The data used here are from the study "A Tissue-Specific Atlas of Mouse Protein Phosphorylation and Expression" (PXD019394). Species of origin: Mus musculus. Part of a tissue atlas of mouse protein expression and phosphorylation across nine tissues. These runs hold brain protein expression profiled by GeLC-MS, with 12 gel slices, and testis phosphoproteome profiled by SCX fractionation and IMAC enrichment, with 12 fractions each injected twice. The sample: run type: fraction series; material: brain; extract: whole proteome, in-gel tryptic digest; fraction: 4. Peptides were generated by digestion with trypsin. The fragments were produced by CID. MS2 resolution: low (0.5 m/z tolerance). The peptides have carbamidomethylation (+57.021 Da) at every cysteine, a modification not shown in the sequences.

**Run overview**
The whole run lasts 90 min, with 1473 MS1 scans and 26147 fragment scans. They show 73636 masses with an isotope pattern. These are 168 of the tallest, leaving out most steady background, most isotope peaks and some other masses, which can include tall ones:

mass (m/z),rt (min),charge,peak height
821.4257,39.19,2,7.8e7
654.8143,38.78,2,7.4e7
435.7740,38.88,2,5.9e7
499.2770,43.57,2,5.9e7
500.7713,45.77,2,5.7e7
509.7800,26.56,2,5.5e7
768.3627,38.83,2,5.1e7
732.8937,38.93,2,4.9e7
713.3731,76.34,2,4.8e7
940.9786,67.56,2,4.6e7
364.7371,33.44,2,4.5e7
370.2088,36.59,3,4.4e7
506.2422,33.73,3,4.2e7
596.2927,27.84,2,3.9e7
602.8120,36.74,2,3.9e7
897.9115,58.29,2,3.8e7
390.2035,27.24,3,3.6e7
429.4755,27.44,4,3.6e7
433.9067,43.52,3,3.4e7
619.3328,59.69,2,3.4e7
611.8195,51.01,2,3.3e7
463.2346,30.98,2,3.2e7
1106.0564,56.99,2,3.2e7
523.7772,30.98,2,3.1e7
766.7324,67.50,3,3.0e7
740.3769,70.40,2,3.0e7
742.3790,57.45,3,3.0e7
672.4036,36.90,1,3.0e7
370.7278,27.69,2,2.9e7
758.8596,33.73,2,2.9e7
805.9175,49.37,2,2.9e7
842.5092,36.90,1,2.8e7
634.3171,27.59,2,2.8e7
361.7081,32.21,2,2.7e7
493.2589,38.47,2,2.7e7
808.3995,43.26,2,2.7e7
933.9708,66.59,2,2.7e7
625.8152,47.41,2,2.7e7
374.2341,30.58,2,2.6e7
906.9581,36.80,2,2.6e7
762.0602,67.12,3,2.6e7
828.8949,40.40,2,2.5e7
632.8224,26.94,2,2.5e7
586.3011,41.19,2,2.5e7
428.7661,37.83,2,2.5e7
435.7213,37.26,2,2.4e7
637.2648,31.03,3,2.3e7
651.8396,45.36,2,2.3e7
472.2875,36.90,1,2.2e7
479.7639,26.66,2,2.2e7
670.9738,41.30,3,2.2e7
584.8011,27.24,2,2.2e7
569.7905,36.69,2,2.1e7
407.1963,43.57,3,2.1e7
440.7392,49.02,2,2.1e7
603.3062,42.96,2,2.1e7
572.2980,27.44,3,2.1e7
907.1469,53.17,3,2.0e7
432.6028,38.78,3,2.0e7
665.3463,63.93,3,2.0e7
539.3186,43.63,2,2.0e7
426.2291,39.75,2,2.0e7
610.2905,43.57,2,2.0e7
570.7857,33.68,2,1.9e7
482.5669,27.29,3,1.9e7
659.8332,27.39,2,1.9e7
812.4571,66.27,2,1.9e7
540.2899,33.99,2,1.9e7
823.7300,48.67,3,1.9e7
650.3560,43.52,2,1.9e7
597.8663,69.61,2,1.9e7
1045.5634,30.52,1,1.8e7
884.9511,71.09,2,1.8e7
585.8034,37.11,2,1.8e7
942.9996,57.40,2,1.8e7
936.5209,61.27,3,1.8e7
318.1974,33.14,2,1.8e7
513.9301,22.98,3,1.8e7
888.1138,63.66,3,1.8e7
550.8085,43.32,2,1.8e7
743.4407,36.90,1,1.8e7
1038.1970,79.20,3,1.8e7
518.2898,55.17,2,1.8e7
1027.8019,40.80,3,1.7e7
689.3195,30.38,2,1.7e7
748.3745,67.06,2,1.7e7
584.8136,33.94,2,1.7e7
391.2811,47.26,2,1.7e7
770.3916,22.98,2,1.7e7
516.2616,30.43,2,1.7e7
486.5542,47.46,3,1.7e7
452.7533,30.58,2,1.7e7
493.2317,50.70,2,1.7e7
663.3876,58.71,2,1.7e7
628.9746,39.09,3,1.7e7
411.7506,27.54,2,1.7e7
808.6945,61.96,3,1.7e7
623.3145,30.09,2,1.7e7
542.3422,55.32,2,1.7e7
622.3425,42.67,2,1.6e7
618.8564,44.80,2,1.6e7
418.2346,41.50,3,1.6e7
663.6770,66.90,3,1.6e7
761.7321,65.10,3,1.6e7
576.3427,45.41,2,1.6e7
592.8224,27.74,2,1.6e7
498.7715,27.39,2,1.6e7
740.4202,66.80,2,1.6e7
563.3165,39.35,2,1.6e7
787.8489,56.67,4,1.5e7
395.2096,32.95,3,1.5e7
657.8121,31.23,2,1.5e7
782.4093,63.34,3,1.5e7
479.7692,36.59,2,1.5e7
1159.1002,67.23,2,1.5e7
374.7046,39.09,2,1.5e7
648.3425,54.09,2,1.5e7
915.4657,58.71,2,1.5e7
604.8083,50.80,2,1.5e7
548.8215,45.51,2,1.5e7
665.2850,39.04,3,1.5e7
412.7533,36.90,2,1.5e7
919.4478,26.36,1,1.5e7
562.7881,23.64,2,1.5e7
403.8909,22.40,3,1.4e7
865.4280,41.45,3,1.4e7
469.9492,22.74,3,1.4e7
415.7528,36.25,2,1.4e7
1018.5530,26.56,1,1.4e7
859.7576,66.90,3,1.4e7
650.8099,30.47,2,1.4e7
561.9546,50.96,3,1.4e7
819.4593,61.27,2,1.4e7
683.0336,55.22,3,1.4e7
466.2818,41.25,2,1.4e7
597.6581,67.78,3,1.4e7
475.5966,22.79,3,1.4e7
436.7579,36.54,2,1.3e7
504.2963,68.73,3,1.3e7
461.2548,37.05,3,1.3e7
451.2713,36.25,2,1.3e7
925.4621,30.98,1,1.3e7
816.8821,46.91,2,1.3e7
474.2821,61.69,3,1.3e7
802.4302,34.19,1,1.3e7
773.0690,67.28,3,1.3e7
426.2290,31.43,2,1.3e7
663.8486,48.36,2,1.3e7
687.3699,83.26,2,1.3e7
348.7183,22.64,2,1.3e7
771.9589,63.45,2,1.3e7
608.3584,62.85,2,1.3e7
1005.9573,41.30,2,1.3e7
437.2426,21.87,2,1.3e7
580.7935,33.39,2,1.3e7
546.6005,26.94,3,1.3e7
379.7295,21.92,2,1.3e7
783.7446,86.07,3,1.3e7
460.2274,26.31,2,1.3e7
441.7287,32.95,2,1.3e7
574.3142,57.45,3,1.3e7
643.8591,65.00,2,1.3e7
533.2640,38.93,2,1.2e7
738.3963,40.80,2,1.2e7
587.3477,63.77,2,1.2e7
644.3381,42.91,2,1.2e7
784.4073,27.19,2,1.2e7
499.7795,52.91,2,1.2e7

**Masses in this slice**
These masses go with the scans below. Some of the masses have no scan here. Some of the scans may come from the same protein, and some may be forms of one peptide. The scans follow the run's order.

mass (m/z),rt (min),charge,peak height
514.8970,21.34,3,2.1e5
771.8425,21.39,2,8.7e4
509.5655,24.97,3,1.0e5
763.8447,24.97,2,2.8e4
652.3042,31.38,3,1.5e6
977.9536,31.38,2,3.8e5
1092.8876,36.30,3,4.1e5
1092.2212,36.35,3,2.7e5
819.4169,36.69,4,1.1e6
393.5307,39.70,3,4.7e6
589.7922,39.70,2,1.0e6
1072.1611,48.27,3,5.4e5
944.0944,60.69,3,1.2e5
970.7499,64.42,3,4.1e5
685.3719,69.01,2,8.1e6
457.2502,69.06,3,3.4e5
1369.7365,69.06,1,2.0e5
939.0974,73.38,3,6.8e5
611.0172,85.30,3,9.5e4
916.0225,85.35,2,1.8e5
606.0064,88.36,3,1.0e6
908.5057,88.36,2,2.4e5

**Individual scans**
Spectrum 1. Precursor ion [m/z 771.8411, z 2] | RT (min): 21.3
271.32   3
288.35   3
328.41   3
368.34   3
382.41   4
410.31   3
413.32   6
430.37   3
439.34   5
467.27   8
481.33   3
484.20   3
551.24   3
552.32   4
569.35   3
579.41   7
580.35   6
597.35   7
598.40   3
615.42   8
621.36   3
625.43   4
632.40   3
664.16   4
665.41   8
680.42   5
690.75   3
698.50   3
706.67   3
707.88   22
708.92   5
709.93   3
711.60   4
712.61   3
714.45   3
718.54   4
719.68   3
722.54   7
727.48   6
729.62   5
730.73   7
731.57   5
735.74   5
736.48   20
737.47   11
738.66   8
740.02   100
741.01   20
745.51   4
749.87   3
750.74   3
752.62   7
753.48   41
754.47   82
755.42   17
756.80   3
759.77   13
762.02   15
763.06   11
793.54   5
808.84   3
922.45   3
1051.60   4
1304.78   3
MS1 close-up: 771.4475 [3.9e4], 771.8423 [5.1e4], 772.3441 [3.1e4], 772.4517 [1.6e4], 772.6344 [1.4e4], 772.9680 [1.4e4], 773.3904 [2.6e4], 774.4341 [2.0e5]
Proposed peptide: SQM[Oxidation]EEEKTEM[Oxidation]IR, high, 90%
Source protein: 1-phosphatidylinositol 4,5-bisphosphate phosphodiesterase beta-1 (Plcb1, Q9Z1B3)
Interpreted peaks: 288.35 [y2] | 621.36 [b5] | 665.41 [y5] | 793.54 [y6] | 922.45 [y7] | 1051.60 [y8]

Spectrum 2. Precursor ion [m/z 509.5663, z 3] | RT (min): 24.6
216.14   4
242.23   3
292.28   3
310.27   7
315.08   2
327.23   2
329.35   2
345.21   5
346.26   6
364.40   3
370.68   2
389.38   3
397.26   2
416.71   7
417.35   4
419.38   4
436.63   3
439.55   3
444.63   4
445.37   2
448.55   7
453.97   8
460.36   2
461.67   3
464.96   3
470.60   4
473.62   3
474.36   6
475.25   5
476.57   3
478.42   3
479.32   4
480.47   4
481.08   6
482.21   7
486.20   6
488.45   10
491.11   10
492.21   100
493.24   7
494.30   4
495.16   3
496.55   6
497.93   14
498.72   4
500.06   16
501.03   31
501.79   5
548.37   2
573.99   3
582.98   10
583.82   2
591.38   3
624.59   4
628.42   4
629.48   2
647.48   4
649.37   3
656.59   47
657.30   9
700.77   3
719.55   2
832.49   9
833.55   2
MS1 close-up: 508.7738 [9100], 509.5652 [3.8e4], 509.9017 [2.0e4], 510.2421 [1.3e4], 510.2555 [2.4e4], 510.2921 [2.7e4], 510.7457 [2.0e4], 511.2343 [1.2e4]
Proposed peptide: SQM[Oxidation]EEEKTEMIR, very high, 98%
Source protein: 1-phosphatidylinositol 4,5-bisphosphate phosphodiesterase beta-1 (Plcb1, Q9Z1B3)
Interpreted peaks: 216.14 [b2] | 419.38 [y3] | 492.21 [b4] | 493.24 [b4 isotope] | 548.37 [y4] | 582.98 [y9(2+)] | 649.37 [y5] | 656.59 [y10(2+)]

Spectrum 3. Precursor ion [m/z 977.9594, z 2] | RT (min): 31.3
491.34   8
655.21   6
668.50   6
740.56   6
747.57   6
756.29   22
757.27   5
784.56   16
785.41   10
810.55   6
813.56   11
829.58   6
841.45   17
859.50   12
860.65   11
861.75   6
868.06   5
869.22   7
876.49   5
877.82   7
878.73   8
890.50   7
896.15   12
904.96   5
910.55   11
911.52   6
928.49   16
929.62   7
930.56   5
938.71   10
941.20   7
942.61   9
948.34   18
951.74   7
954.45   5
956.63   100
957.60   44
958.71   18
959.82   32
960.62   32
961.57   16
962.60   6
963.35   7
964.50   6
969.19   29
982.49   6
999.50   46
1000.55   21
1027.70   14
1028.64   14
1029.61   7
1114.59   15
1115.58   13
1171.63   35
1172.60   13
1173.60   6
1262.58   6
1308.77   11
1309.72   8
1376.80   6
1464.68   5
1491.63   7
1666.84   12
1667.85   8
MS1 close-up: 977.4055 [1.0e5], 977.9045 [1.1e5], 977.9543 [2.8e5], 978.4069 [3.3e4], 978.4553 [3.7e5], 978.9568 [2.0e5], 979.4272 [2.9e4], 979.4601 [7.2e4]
Proposed peptide: ISEDSN[Deamidated]HGSAPPSLASDAAK, high, 90%
Source protein: 1-phosphatidylinositol 4,5-bisphosphate phosphodiesterase beta-1 (Plcb1, Q9Z1B3)
Interpreted peaks: 491.34 [y5] | 756.29 [y16(2+) or a7] | 784.56 [b7] | 785.41 [b7 isotope] | 813.56 [y17(2+) or a8] | 841.45 [b8] | 859.50 [y9] | 904.96 [b19(2+)] | 910.55 [b9-18] | 928.49 [b9] | 929.62 [b9 isotope] | 956.63 [y10] | 957.60 [y10 isotope] | 969.19 [precursor-18(2+)] | 982.49 [b10-17] | 999.50 [b10] | 1000.55 [b10 isotope] | 1027.70 [y11] | 1114.59 [y12] | 1115.58 [y12 isotope] | 1171.63 [y13] | 1172.60 [y13 isotope] | 1262.58 [b13-18] | 1308.77 [y14] | 1309.72 [y14 isotope] | 1376.80 [b14-17] | 1464.68 [b15] | 1666.84 [b17] | 1667.85 [b17 isotope]

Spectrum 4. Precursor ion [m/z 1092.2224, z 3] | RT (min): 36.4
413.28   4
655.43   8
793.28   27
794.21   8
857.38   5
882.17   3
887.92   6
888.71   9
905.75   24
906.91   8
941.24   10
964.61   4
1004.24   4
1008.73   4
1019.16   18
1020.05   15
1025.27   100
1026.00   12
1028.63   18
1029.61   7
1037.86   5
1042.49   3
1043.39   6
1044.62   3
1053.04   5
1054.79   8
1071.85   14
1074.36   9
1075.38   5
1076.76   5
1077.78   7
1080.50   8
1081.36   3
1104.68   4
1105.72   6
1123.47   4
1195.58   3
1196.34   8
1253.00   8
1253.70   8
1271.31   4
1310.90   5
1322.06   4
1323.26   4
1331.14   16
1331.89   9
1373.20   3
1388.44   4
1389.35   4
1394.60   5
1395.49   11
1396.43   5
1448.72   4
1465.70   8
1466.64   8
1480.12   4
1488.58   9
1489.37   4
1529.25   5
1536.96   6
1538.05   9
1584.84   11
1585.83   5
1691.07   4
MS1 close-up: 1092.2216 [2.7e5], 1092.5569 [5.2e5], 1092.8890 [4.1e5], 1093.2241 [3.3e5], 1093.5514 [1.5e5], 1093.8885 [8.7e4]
Proposed peptide: TTPAENGVN[Deamidated]HTASLAPKPPSQAPHSQPAPGSVK, very low, 35% or TTPAEN[Deamidated]GVNHTASLAPKPPSQAPHSQPAPGSVK, very low, 35%
Positional isomers that this scan does not fully resolve.
Source protein: 1-phosphatidylinositol 4,5-bisphosphate phosphodiesterase beta-1 (Plcb1, Q9Z1B3), if the peptide is right
Interpreted peaks (best match): 655.43 [y7] | 793.28 [y16(2+)] | 905.75 [y18(2+)] | 941.24 [y19(2+)] | 1025.27 [y31(3+)] | 1076.76 [y22(2+)] | 1104.68 [y11] | 1123.47 [b11] | 1195.58 [y24(2+)] | 1253.00 [y25(2+)] | 1310.90 [b26(2+)] | 1331.14 [y27(2+)] | 1388.44 [y28(2+)] | 1448.72 [b15-17] | 1465.70 [b15] | 1466.64 [b15 isotope] | 1488.58 [y30(2+)] | 1536.96 [y31(2+)] | 1584.84 [y16] | 1585.83 [y16 isotope]

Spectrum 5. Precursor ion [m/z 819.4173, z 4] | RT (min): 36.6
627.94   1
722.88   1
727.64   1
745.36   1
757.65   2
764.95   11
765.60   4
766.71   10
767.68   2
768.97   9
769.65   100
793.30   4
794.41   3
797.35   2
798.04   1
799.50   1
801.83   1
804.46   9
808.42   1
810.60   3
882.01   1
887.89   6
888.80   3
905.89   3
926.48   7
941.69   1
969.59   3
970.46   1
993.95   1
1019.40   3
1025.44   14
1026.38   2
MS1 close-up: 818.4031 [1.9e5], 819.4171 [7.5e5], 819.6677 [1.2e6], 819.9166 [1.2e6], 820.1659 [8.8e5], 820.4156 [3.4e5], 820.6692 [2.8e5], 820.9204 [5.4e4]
Proposed peptide: no peptide assigned

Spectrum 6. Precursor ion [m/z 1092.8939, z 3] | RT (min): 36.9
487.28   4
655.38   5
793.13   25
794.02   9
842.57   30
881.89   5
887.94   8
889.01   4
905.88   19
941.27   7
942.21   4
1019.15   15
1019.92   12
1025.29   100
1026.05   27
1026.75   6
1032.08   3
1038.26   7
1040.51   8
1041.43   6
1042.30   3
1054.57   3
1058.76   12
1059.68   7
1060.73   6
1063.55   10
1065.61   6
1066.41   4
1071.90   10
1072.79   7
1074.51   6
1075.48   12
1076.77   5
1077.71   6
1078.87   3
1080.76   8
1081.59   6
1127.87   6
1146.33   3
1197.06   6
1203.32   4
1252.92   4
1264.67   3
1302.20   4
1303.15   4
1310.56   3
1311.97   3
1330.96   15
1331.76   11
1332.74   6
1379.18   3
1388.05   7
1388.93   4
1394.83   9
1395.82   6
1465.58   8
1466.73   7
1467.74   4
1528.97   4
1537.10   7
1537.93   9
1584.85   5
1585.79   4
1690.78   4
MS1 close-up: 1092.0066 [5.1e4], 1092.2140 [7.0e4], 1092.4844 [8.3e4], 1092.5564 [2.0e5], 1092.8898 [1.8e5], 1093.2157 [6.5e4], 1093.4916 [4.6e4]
Proposed peptide: TTPAEN[Deamidated]GVNHTASLAPKPPSQAPHSQPAPGSVK with an M+2 precursor, moderate, 80% or TTPAENGVN[Deamidated]HTASLAPKPPSQAPHSQPAPGSVK with an M+2 precursor, very low, 5%
Source protein: 1-phosphatidylinositol 4,5-bisphosphate phosphodiesterase beta-1 (Plcb1, Q9Z1B3)
Interpreted peaks (best match): 487.28 [y5] | 655.38 [y7] | 793.13 [y16(2+)] | 887.94 [y27(3+)] | 905.88 [y18(2+)] | 941.27 [y19(2+)] | 1025.29 [y31(3+)] | 1058.76 [y32(3+)] | 1076.77 [y22(2+)] | 1203.32 [b24(2+)] | 1252.92 [y25(2+)] | 1310.56 [b26(2+)] | 1330.96 [y27(2+)] | 1394.83 [b28(2+) or b14] | 1465.58 [b15] | 1466.73 [b15 isotope] | 1584.85 [y16] | 1585.79 [y16 isotope] | 1690.78 [b17]

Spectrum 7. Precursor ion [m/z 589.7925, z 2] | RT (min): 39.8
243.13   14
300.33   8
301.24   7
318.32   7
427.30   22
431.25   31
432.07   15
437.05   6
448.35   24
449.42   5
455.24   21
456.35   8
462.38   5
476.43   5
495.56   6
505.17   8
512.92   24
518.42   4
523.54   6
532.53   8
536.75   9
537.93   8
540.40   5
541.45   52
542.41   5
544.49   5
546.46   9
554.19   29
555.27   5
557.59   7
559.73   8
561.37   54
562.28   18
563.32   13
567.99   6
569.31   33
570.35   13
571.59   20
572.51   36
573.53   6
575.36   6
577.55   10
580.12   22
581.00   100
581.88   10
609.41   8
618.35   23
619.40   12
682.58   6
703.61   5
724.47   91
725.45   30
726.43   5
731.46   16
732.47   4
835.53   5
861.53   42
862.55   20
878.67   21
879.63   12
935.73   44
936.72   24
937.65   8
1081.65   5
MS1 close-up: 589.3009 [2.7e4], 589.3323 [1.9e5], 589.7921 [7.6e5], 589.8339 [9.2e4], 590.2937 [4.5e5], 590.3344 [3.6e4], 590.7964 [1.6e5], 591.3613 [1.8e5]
Proposed peptide: PGYHYICLR, very high, 99%
Source protein: 1-phosphatidylinositol 4,5-bisphosphate phosphodiesterase beta-1 (Plcb1, Q9Z1B3)
Interpreted peaks: 300.33 [b3-18] | 318.32 [b3] | 427.30 [a4] | 431.25 [y6(2+) or y3-17] | 448.35 [y3] | 449.42 [y3 isotope] | 455.24 [b4] | 456.35 [b4 isotope] | 512.92 [y7(2+)] | 541.45 [y8(2+)] | 561.37 [y4] | 562.28 [y4 isotope] | 581.00 [precursor-18(2+)] | 618.35 [b5] | 619.40 [b5 isotope] | 724.47 [y5] | 725.45 [y5 isotope] | 731.46 [b6] | 732.47 [b6 isotope] | 861.53 [y6] | 862.55 [y6 isotope] | 1081.65 [y8]

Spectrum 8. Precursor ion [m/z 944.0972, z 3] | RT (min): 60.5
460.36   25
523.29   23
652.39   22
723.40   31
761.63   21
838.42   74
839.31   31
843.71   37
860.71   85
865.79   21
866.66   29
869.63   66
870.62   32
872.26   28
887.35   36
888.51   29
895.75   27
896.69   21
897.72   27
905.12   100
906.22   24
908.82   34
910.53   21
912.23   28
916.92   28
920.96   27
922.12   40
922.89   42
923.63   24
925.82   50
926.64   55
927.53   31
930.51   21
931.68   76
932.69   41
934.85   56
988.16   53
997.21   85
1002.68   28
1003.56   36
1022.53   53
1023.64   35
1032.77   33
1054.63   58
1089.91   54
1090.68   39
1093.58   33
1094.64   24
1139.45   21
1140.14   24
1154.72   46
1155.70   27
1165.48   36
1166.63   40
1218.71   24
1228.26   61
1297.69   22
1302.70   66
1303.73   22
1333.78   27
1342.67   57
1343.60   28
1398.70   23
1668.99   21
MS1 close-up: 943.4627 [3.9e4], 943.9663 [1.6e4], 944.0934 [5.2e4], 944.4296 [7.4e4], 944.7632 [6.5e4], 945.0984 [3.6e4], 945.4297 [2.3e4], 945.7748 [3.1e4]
Proposed peptide: SEPSSPDHGSSAIEQDLAALDAEM[Oxidation]TQK, high, 90%
Source protein: 1-phosphatidylinositol 4,5-bisphosphate phosphodiesterase beta-1 (Plcb1, Q9Z1B3)
Interpreted peaks: 523.29 [y4] | 652.39 [y5] | 723.40 [y6] | 838.42 [y7] | 839.31 [y7 isotope] | 869.63 [b17(2+)] | 872.26 [y25(3+)] | 905.12 [b18(2+)] | 916.92 [y17-17(2+) or y17-18(2+)] | 925.82 [y17(2+)] | 997.21 [b20(2+)] | 1022.53 [y9] | 1023.64 [y9 isotope] | 1054.63 [b21(2+)] | 1089.91 [b22(2+)] | 1093.58 [y10] | 1094.64 [y10 isotope] | 1139.45 [b12] | 1154.72 [b23(2+)] | 1228.26 [b24(2+)] | 1333.78 [b26-18(2+)] | 1342.67 [b26(2+)]

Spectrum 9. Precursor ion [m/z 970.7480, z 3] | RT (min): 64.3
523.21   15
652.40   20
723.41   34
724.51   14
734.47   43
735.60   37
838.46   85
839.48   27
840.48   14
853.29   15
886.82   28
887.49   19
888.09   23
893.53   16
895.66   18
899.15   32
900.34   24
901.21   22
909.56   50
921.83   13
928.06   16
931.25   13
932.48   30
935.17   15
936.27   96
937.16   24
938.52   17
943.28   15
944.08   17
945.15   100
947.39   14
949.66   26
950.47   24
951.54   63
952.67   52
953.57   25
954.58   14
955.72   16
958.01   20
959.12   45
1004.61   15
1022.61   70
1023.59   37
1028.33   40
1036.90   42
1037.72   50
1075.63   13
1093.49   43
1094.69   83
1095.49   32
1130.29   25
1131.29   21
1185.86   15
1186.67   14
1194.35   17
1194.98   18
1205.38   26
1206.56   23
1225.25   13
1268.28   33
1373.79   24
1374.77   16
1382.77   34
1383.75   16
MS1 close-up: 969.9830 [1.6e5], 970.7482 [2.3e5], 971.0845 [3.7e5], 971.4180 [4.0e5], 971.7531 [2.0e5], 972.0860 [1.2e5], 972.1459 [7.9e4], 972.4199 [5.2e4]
Proposed peptide: no confident match

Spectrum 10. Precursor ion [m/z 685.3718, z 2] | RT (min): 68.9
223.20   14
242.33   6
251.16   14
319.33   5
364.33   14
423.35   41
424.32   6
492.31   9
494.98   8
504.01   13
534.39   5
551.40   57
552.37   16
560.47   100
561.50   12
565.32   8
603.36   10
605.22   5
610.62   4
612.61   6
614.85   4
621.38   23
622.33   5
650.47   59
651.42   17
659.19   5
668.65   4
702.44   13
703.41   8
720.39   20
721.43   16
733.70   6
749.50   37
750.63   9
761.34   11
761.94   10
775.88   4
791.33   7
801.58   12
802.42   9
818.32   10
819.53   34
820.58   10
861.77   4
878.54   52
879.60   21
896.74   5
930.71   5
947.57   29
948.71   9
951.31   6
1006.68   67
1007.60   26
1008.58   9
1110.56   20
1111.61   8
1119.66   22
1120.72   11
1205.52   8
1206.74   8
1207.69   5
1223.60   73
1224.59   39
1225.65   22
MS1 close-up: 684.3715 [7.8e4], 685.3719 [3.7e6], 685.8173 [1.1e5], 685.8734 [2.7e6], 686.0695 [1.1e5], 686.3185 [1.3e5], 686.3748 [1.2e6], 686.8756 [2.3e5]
Proposed peptide: SYIQEVVQYIK, very high, 99%
Source protein: 1-phosphatidylinositol 4,5-bisphosphate phosphodiesterase beta-1 (Plcb1, Q9Z1B3)
Interpreted peaks: 223.20 [a2] | 242.33 [y2-18] | 251.16 [b2] | 364.33 [b3] | 423.35 [y3] | 424.32 [y3 isotope] | 492.31 [b4] | 494.98 [y8-18(2+)] | 504.01 [y8(2+)] | 534.39 [y4-17] | 551.40 [y4] | 552.37 [y4 isotope] | 560.47 [y9(2+)] | 603.36 [b5-18] | 621.38 [b5] | 622.33 [b5 isotope] | 650.47 [y5] | 651.42 [y5 isotope] | 702.44 [b6-18] | 720.39 [b6] | 749.50 [y6] | 750.63 [y6 isotope] | 801.58 [b7-18] | 819.53 [b7] | 820.58 [b7 isotope] | 878.54 [y7] | 879.60 [y7 isotope] | 947.57 [b8] | 948.71 [b8 isotope] | 1006.68 [y8] | 1007.60 [y8 isotope] | 1110.56 [b9] | 1111.61 [b9 isotope] | 1119.66 [y9] | 1120.72 [y9 isotope] | 1223.60 [b10] | 1224.59 [b10 isotope]

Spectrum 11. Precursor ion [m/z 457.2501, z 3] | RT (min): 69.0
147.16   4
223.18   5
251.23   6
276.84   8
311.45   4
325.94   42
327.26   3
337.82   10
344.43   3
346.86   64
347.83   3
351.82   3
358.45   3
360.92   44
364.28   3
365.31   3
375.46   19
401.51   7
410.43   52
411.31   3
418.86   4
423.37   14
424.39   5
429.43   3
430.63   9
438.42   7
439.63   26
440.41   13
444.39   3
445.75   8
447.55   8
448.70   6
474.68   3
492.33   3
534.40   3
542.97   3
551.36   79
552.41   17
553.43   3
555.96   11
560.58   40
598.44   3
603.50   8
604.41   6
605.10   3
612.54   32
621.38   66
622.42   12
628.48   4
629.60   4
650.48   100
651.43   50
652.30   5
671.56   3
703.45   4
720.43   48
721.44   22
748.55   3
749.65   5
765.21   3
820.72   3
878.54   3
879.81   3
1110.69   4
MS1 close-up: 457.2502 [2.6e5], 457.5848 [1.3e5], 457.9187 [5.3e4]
Same neutral mass as scan 10, in a different charge state and at about the same time. Shared peaks include scan 10's b6, b9, y3, y4, y5, y6, y7 and y9(2+).
Proposed peptide: SYIQEVVQYIK, very high, 99%
Source protein: 1-phosphatidylinositol 4,5-bisphosphate phosphodiesterase beta-1 (Plcb1, Q9Z1B3)
Interpreted peaks: 147.16 [y1] | 223.18 [a2] | 251.23 [b2] | 325.94 [y5(2+)] | 360.92 [b6(2+)] | 364.28 [b3] | 375.46 [y6(2+)] | 410.43 [b7(2+)] | 423.37 [y3] | 424.39 [y3 isotope] | 439.63 [y7(2+)] | 492.33 [b4] | 534.40 [y4-17] | 551.36 [y4] | 552.41 [y4 isotope] | 555.96 [b9(2+)] | 560.58 [y9(2+)] | 612.54 [b10(2+)] | 621.38 [b5] | 622.42 [b5 isotope] | 650.48 [y5] | 651.43 [y5 isotope] | 703.45 [b6-17] | 720.43 [b6] | 721.44 [b6 isotope] | 749.65 [y6] | 878.54 [y7] | 1110.69 [b9]

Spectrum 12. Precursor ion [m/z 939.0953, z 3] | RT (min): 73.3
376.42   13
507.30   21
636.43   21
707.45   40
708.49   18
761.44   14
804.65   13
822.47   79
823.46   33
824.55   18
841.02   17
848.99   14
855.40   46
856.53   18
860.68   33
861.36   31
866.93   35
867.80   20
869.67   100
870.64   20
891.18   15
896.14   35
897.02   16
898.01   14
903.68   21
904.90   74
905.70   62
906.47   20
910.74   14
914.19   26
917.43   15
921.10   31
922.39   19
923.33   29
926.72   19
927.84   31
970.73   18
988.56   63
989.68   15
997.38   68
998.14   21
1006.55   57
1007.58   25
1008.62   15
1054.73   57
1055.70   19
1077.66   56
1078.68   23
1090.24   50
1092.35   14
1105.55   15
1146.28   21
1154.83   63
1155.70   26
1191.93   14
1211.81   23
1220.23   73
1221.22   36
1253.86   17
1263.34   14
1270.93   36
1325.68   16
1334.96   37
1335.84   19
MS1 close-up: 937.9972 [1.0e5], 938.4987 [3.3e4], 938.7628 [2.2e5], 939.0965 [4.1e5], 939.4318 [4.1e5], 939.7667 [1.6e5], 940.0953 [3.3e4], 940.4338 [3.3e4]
Proposed peptide: SEPSSPDHGSSAIEQDLAALDAEMTQK with an M+1 precursor, moderate, 70% or SEPSSPDHGSSAIEQ[Deamidated]DLAALDAEMTQK, very low, 10%
Source protein: 1-phosphatidylinositol 4,5-bisphosphate phosphodiesterase beta-1 (Plcb1, Q9Z1B3), if the peptide is right
Interpreted peaks (best match): 376.42 [y3] | 507.30 [y4] | 636.43 [y5] | 707.45 [y6] | 708.49 [y6 isotope] | 822.47 [y7] | 823.46 [y7 isotope] | 866.93 [y25(3+)] | 869.67 [b17(2+)] | 896.14 [b18-18(2+)] | 904.90 [b18(2+)] | 917.43 [y17(2+) or y8-18] | 997.38 [b20(2+)] | 1006.55 [y9] | 1007.58 [y9 isotope] | 1054.73 [b21(2+)] | 1077.66 [y10] | 1078.68 [y10 isotope] | 1090.24 [b22(2+)] | 1154.83 [b23(2+)] | 1220.23 [b24(2+)] | 1270.93 [b25(2+)] | 1325.68 [b26-18(2+)] | 1334.96 [b26(2+)]

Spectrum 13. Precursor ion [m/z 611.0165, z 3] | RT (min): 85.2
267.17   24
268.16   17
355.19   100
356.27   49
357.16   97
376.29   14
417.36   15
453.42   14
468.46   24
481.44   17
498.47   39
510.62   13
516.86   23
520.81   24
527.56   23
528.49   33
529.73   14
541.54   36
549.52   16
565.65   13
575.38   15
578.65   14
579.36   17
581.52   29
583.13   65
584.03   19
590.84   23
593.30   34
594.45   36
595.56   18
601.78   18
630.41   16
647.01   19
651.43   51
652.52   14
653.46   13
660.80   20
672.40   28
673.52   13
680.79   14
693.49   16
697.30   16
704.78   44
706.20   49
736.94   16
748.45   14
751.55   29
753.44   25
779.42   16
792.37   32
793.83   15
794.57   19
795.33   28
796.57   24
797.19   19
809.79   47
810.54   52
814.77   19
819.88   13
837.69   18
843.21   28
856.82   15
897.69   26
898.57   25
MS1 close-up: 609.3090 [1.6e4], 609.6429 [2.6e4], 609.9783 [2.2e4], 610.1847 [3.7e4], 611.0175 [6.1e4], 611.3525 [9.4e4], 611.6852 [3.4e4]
Proposed peptide: NQPLTLPAVFVYIEVK, high, 90%
Source protein: 1-phosphatidylinositol 4,5-bisphosphate phosphodiesterase beta-1 (Plcb1, Q9Z1B3)
Interpreted peaks: 541.54 [b10(2+)] | 583.13 [y10(2+)] | 590.84 [b11(2+)] | 651.43 [y5] | 652.52 [y5 isotope] | 672.40 [b12(2+)] | 843.21 [b15(2+)] | 897.69 [y7]

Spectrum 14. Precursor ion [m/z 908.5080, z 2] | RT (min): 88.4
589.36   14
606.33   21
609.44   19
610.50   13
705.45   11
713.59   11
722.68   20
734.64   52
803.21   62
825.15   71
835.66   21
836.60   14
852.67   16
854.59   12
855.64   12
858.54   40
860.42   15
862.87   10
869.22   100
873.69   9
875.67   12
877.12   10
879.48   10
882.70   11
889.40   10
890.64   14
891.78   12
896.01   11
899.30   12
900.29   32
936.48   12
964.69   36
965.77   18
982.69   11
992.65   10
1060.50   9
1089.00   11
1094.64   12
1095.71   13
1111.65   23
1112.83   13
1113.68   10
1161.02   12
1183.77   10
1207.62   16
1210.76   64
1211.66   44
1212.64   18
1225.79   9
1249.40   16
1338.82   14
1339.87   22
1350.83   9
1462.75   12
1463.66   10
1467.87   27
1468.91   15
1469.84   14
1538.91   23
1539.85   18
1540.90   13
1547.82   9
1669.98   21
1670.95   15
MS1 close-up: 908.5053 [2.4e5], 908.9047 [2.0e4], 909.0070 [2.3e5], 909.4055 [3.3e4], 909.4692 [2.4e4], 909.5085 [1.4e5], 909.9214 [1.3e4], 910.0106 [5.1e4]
Proposed peptide: RLPLEILEFVQEAMK, very high, 99%
Source protein: 1-phosphatidylinositol 4,5-bisphosphate phosphodiesterase beta-1 (Plcb1, Q9Z1B3)
Interpreted peaks: 589.36 [y5-17] | 606.33 [y5] | 609.44 [b5] | 705.45 [y6 or b6-17] | 734.64 [b12(2+)] | 835.66 [b7 or b14(2+)] | 964.69 [b8] | 965.77 [b8 isotope] | 1094.64 [y9] | 1111.65 [b9] | 1112.83 [b9 isotope] | 1207.62 [y10] | 1210.76 [b10] | 1211.66 [b10 isotope] | 1338.82 [b11] | 1467.87 [b12] | 1468.91 [b12 isotope] | 1538.91 [b13] | 1539.85 [b13 isotope] | 1669.98 [b14] | 1670.95 [b14 isotope]

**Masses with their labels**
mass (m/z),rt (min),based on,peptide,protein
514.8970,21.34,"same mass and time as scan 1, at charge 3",SQM[Oxidation]EEEKTEM[Oxidation]IR,Plcb1
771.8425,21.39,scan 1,SQM[Oxidation]EEEKTEM[Oxidation]IR,Plcb1
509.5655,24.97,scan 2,SQM[Oxidation]EEEKTEMIR,Plcb1
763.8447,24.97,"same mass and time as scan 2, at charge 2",SQM[Oxidation]EEEKTEMIR,Plcb1
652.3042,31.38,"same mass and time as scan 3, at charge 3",ISEDSN[Deamidated]HGSAPPSLASDAAK,Plcb1
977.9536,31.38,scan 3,ISEDSN[Deamidated]HGSAPPSLASDAAK,Plcb1
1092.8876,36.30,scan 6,TTPAEN[Deamidated]GVNHTASLAPKPPSQAPHSQPAPGSVK with an M+2 precursor (uncertain),Plcb1
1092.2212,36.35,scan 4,TTPAENGVN[Deamidated]HTASLAPKPPSQAPHSQPAPGSVK (only a guess),"Plcb1, if the peptide is right"
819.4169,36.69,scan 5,not assigned,-
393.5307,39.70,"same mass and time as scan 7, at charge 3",PGYHYICLR,Plcb1
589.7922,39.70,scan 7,PGYHYICLR,Plcb1
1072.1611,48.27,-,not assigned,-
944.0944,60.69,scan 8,SEPSSPDHGSSAIEQDLAALDAEM[Oxidation]TQK,Plcb1
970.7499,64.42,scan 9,not assigned,-
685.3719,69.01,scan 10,SYIQEVVQYIK,Plcb1
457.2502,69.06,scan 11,SYIQEVVQYIK,Plcb1
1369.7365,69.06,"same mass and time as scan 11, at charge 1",SYIQEVVQYIK,Plcb1
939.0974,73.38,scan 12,SEPSSPDHGSSAIEQDLAALDAEMTQK with an M+1 precursor (uncertain),"Plcb1, if the peptide is right"
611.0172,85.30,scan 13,NQPLTLPAVFVYIEVK,Plcb1
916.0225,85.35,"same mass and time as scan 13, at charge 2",NQPLTLPAVFVYIEVK,Plcb1
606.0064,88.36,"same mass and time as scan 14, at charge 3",RLPLEILEFVQEAMK,Plcb1
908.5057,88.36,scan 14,RLPLEILEFVQEAMK,Plcb1

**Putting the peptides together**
- Scans 1, 2, 3, 6, 7, 8, 10, 11, 13 and 14: 8 peptides of 1-phosphatidylinositol 4,5-bisphosphate phosphodiesterase beta-1 (Plcb1, Q9Z1B3). These scans cover residues 769-777, 781-796, 857-889, 978-1004, 1089-1111, 1156-1170 and 1173-1192 of its 1216 residues. Scans 4 and 12 may belong here too.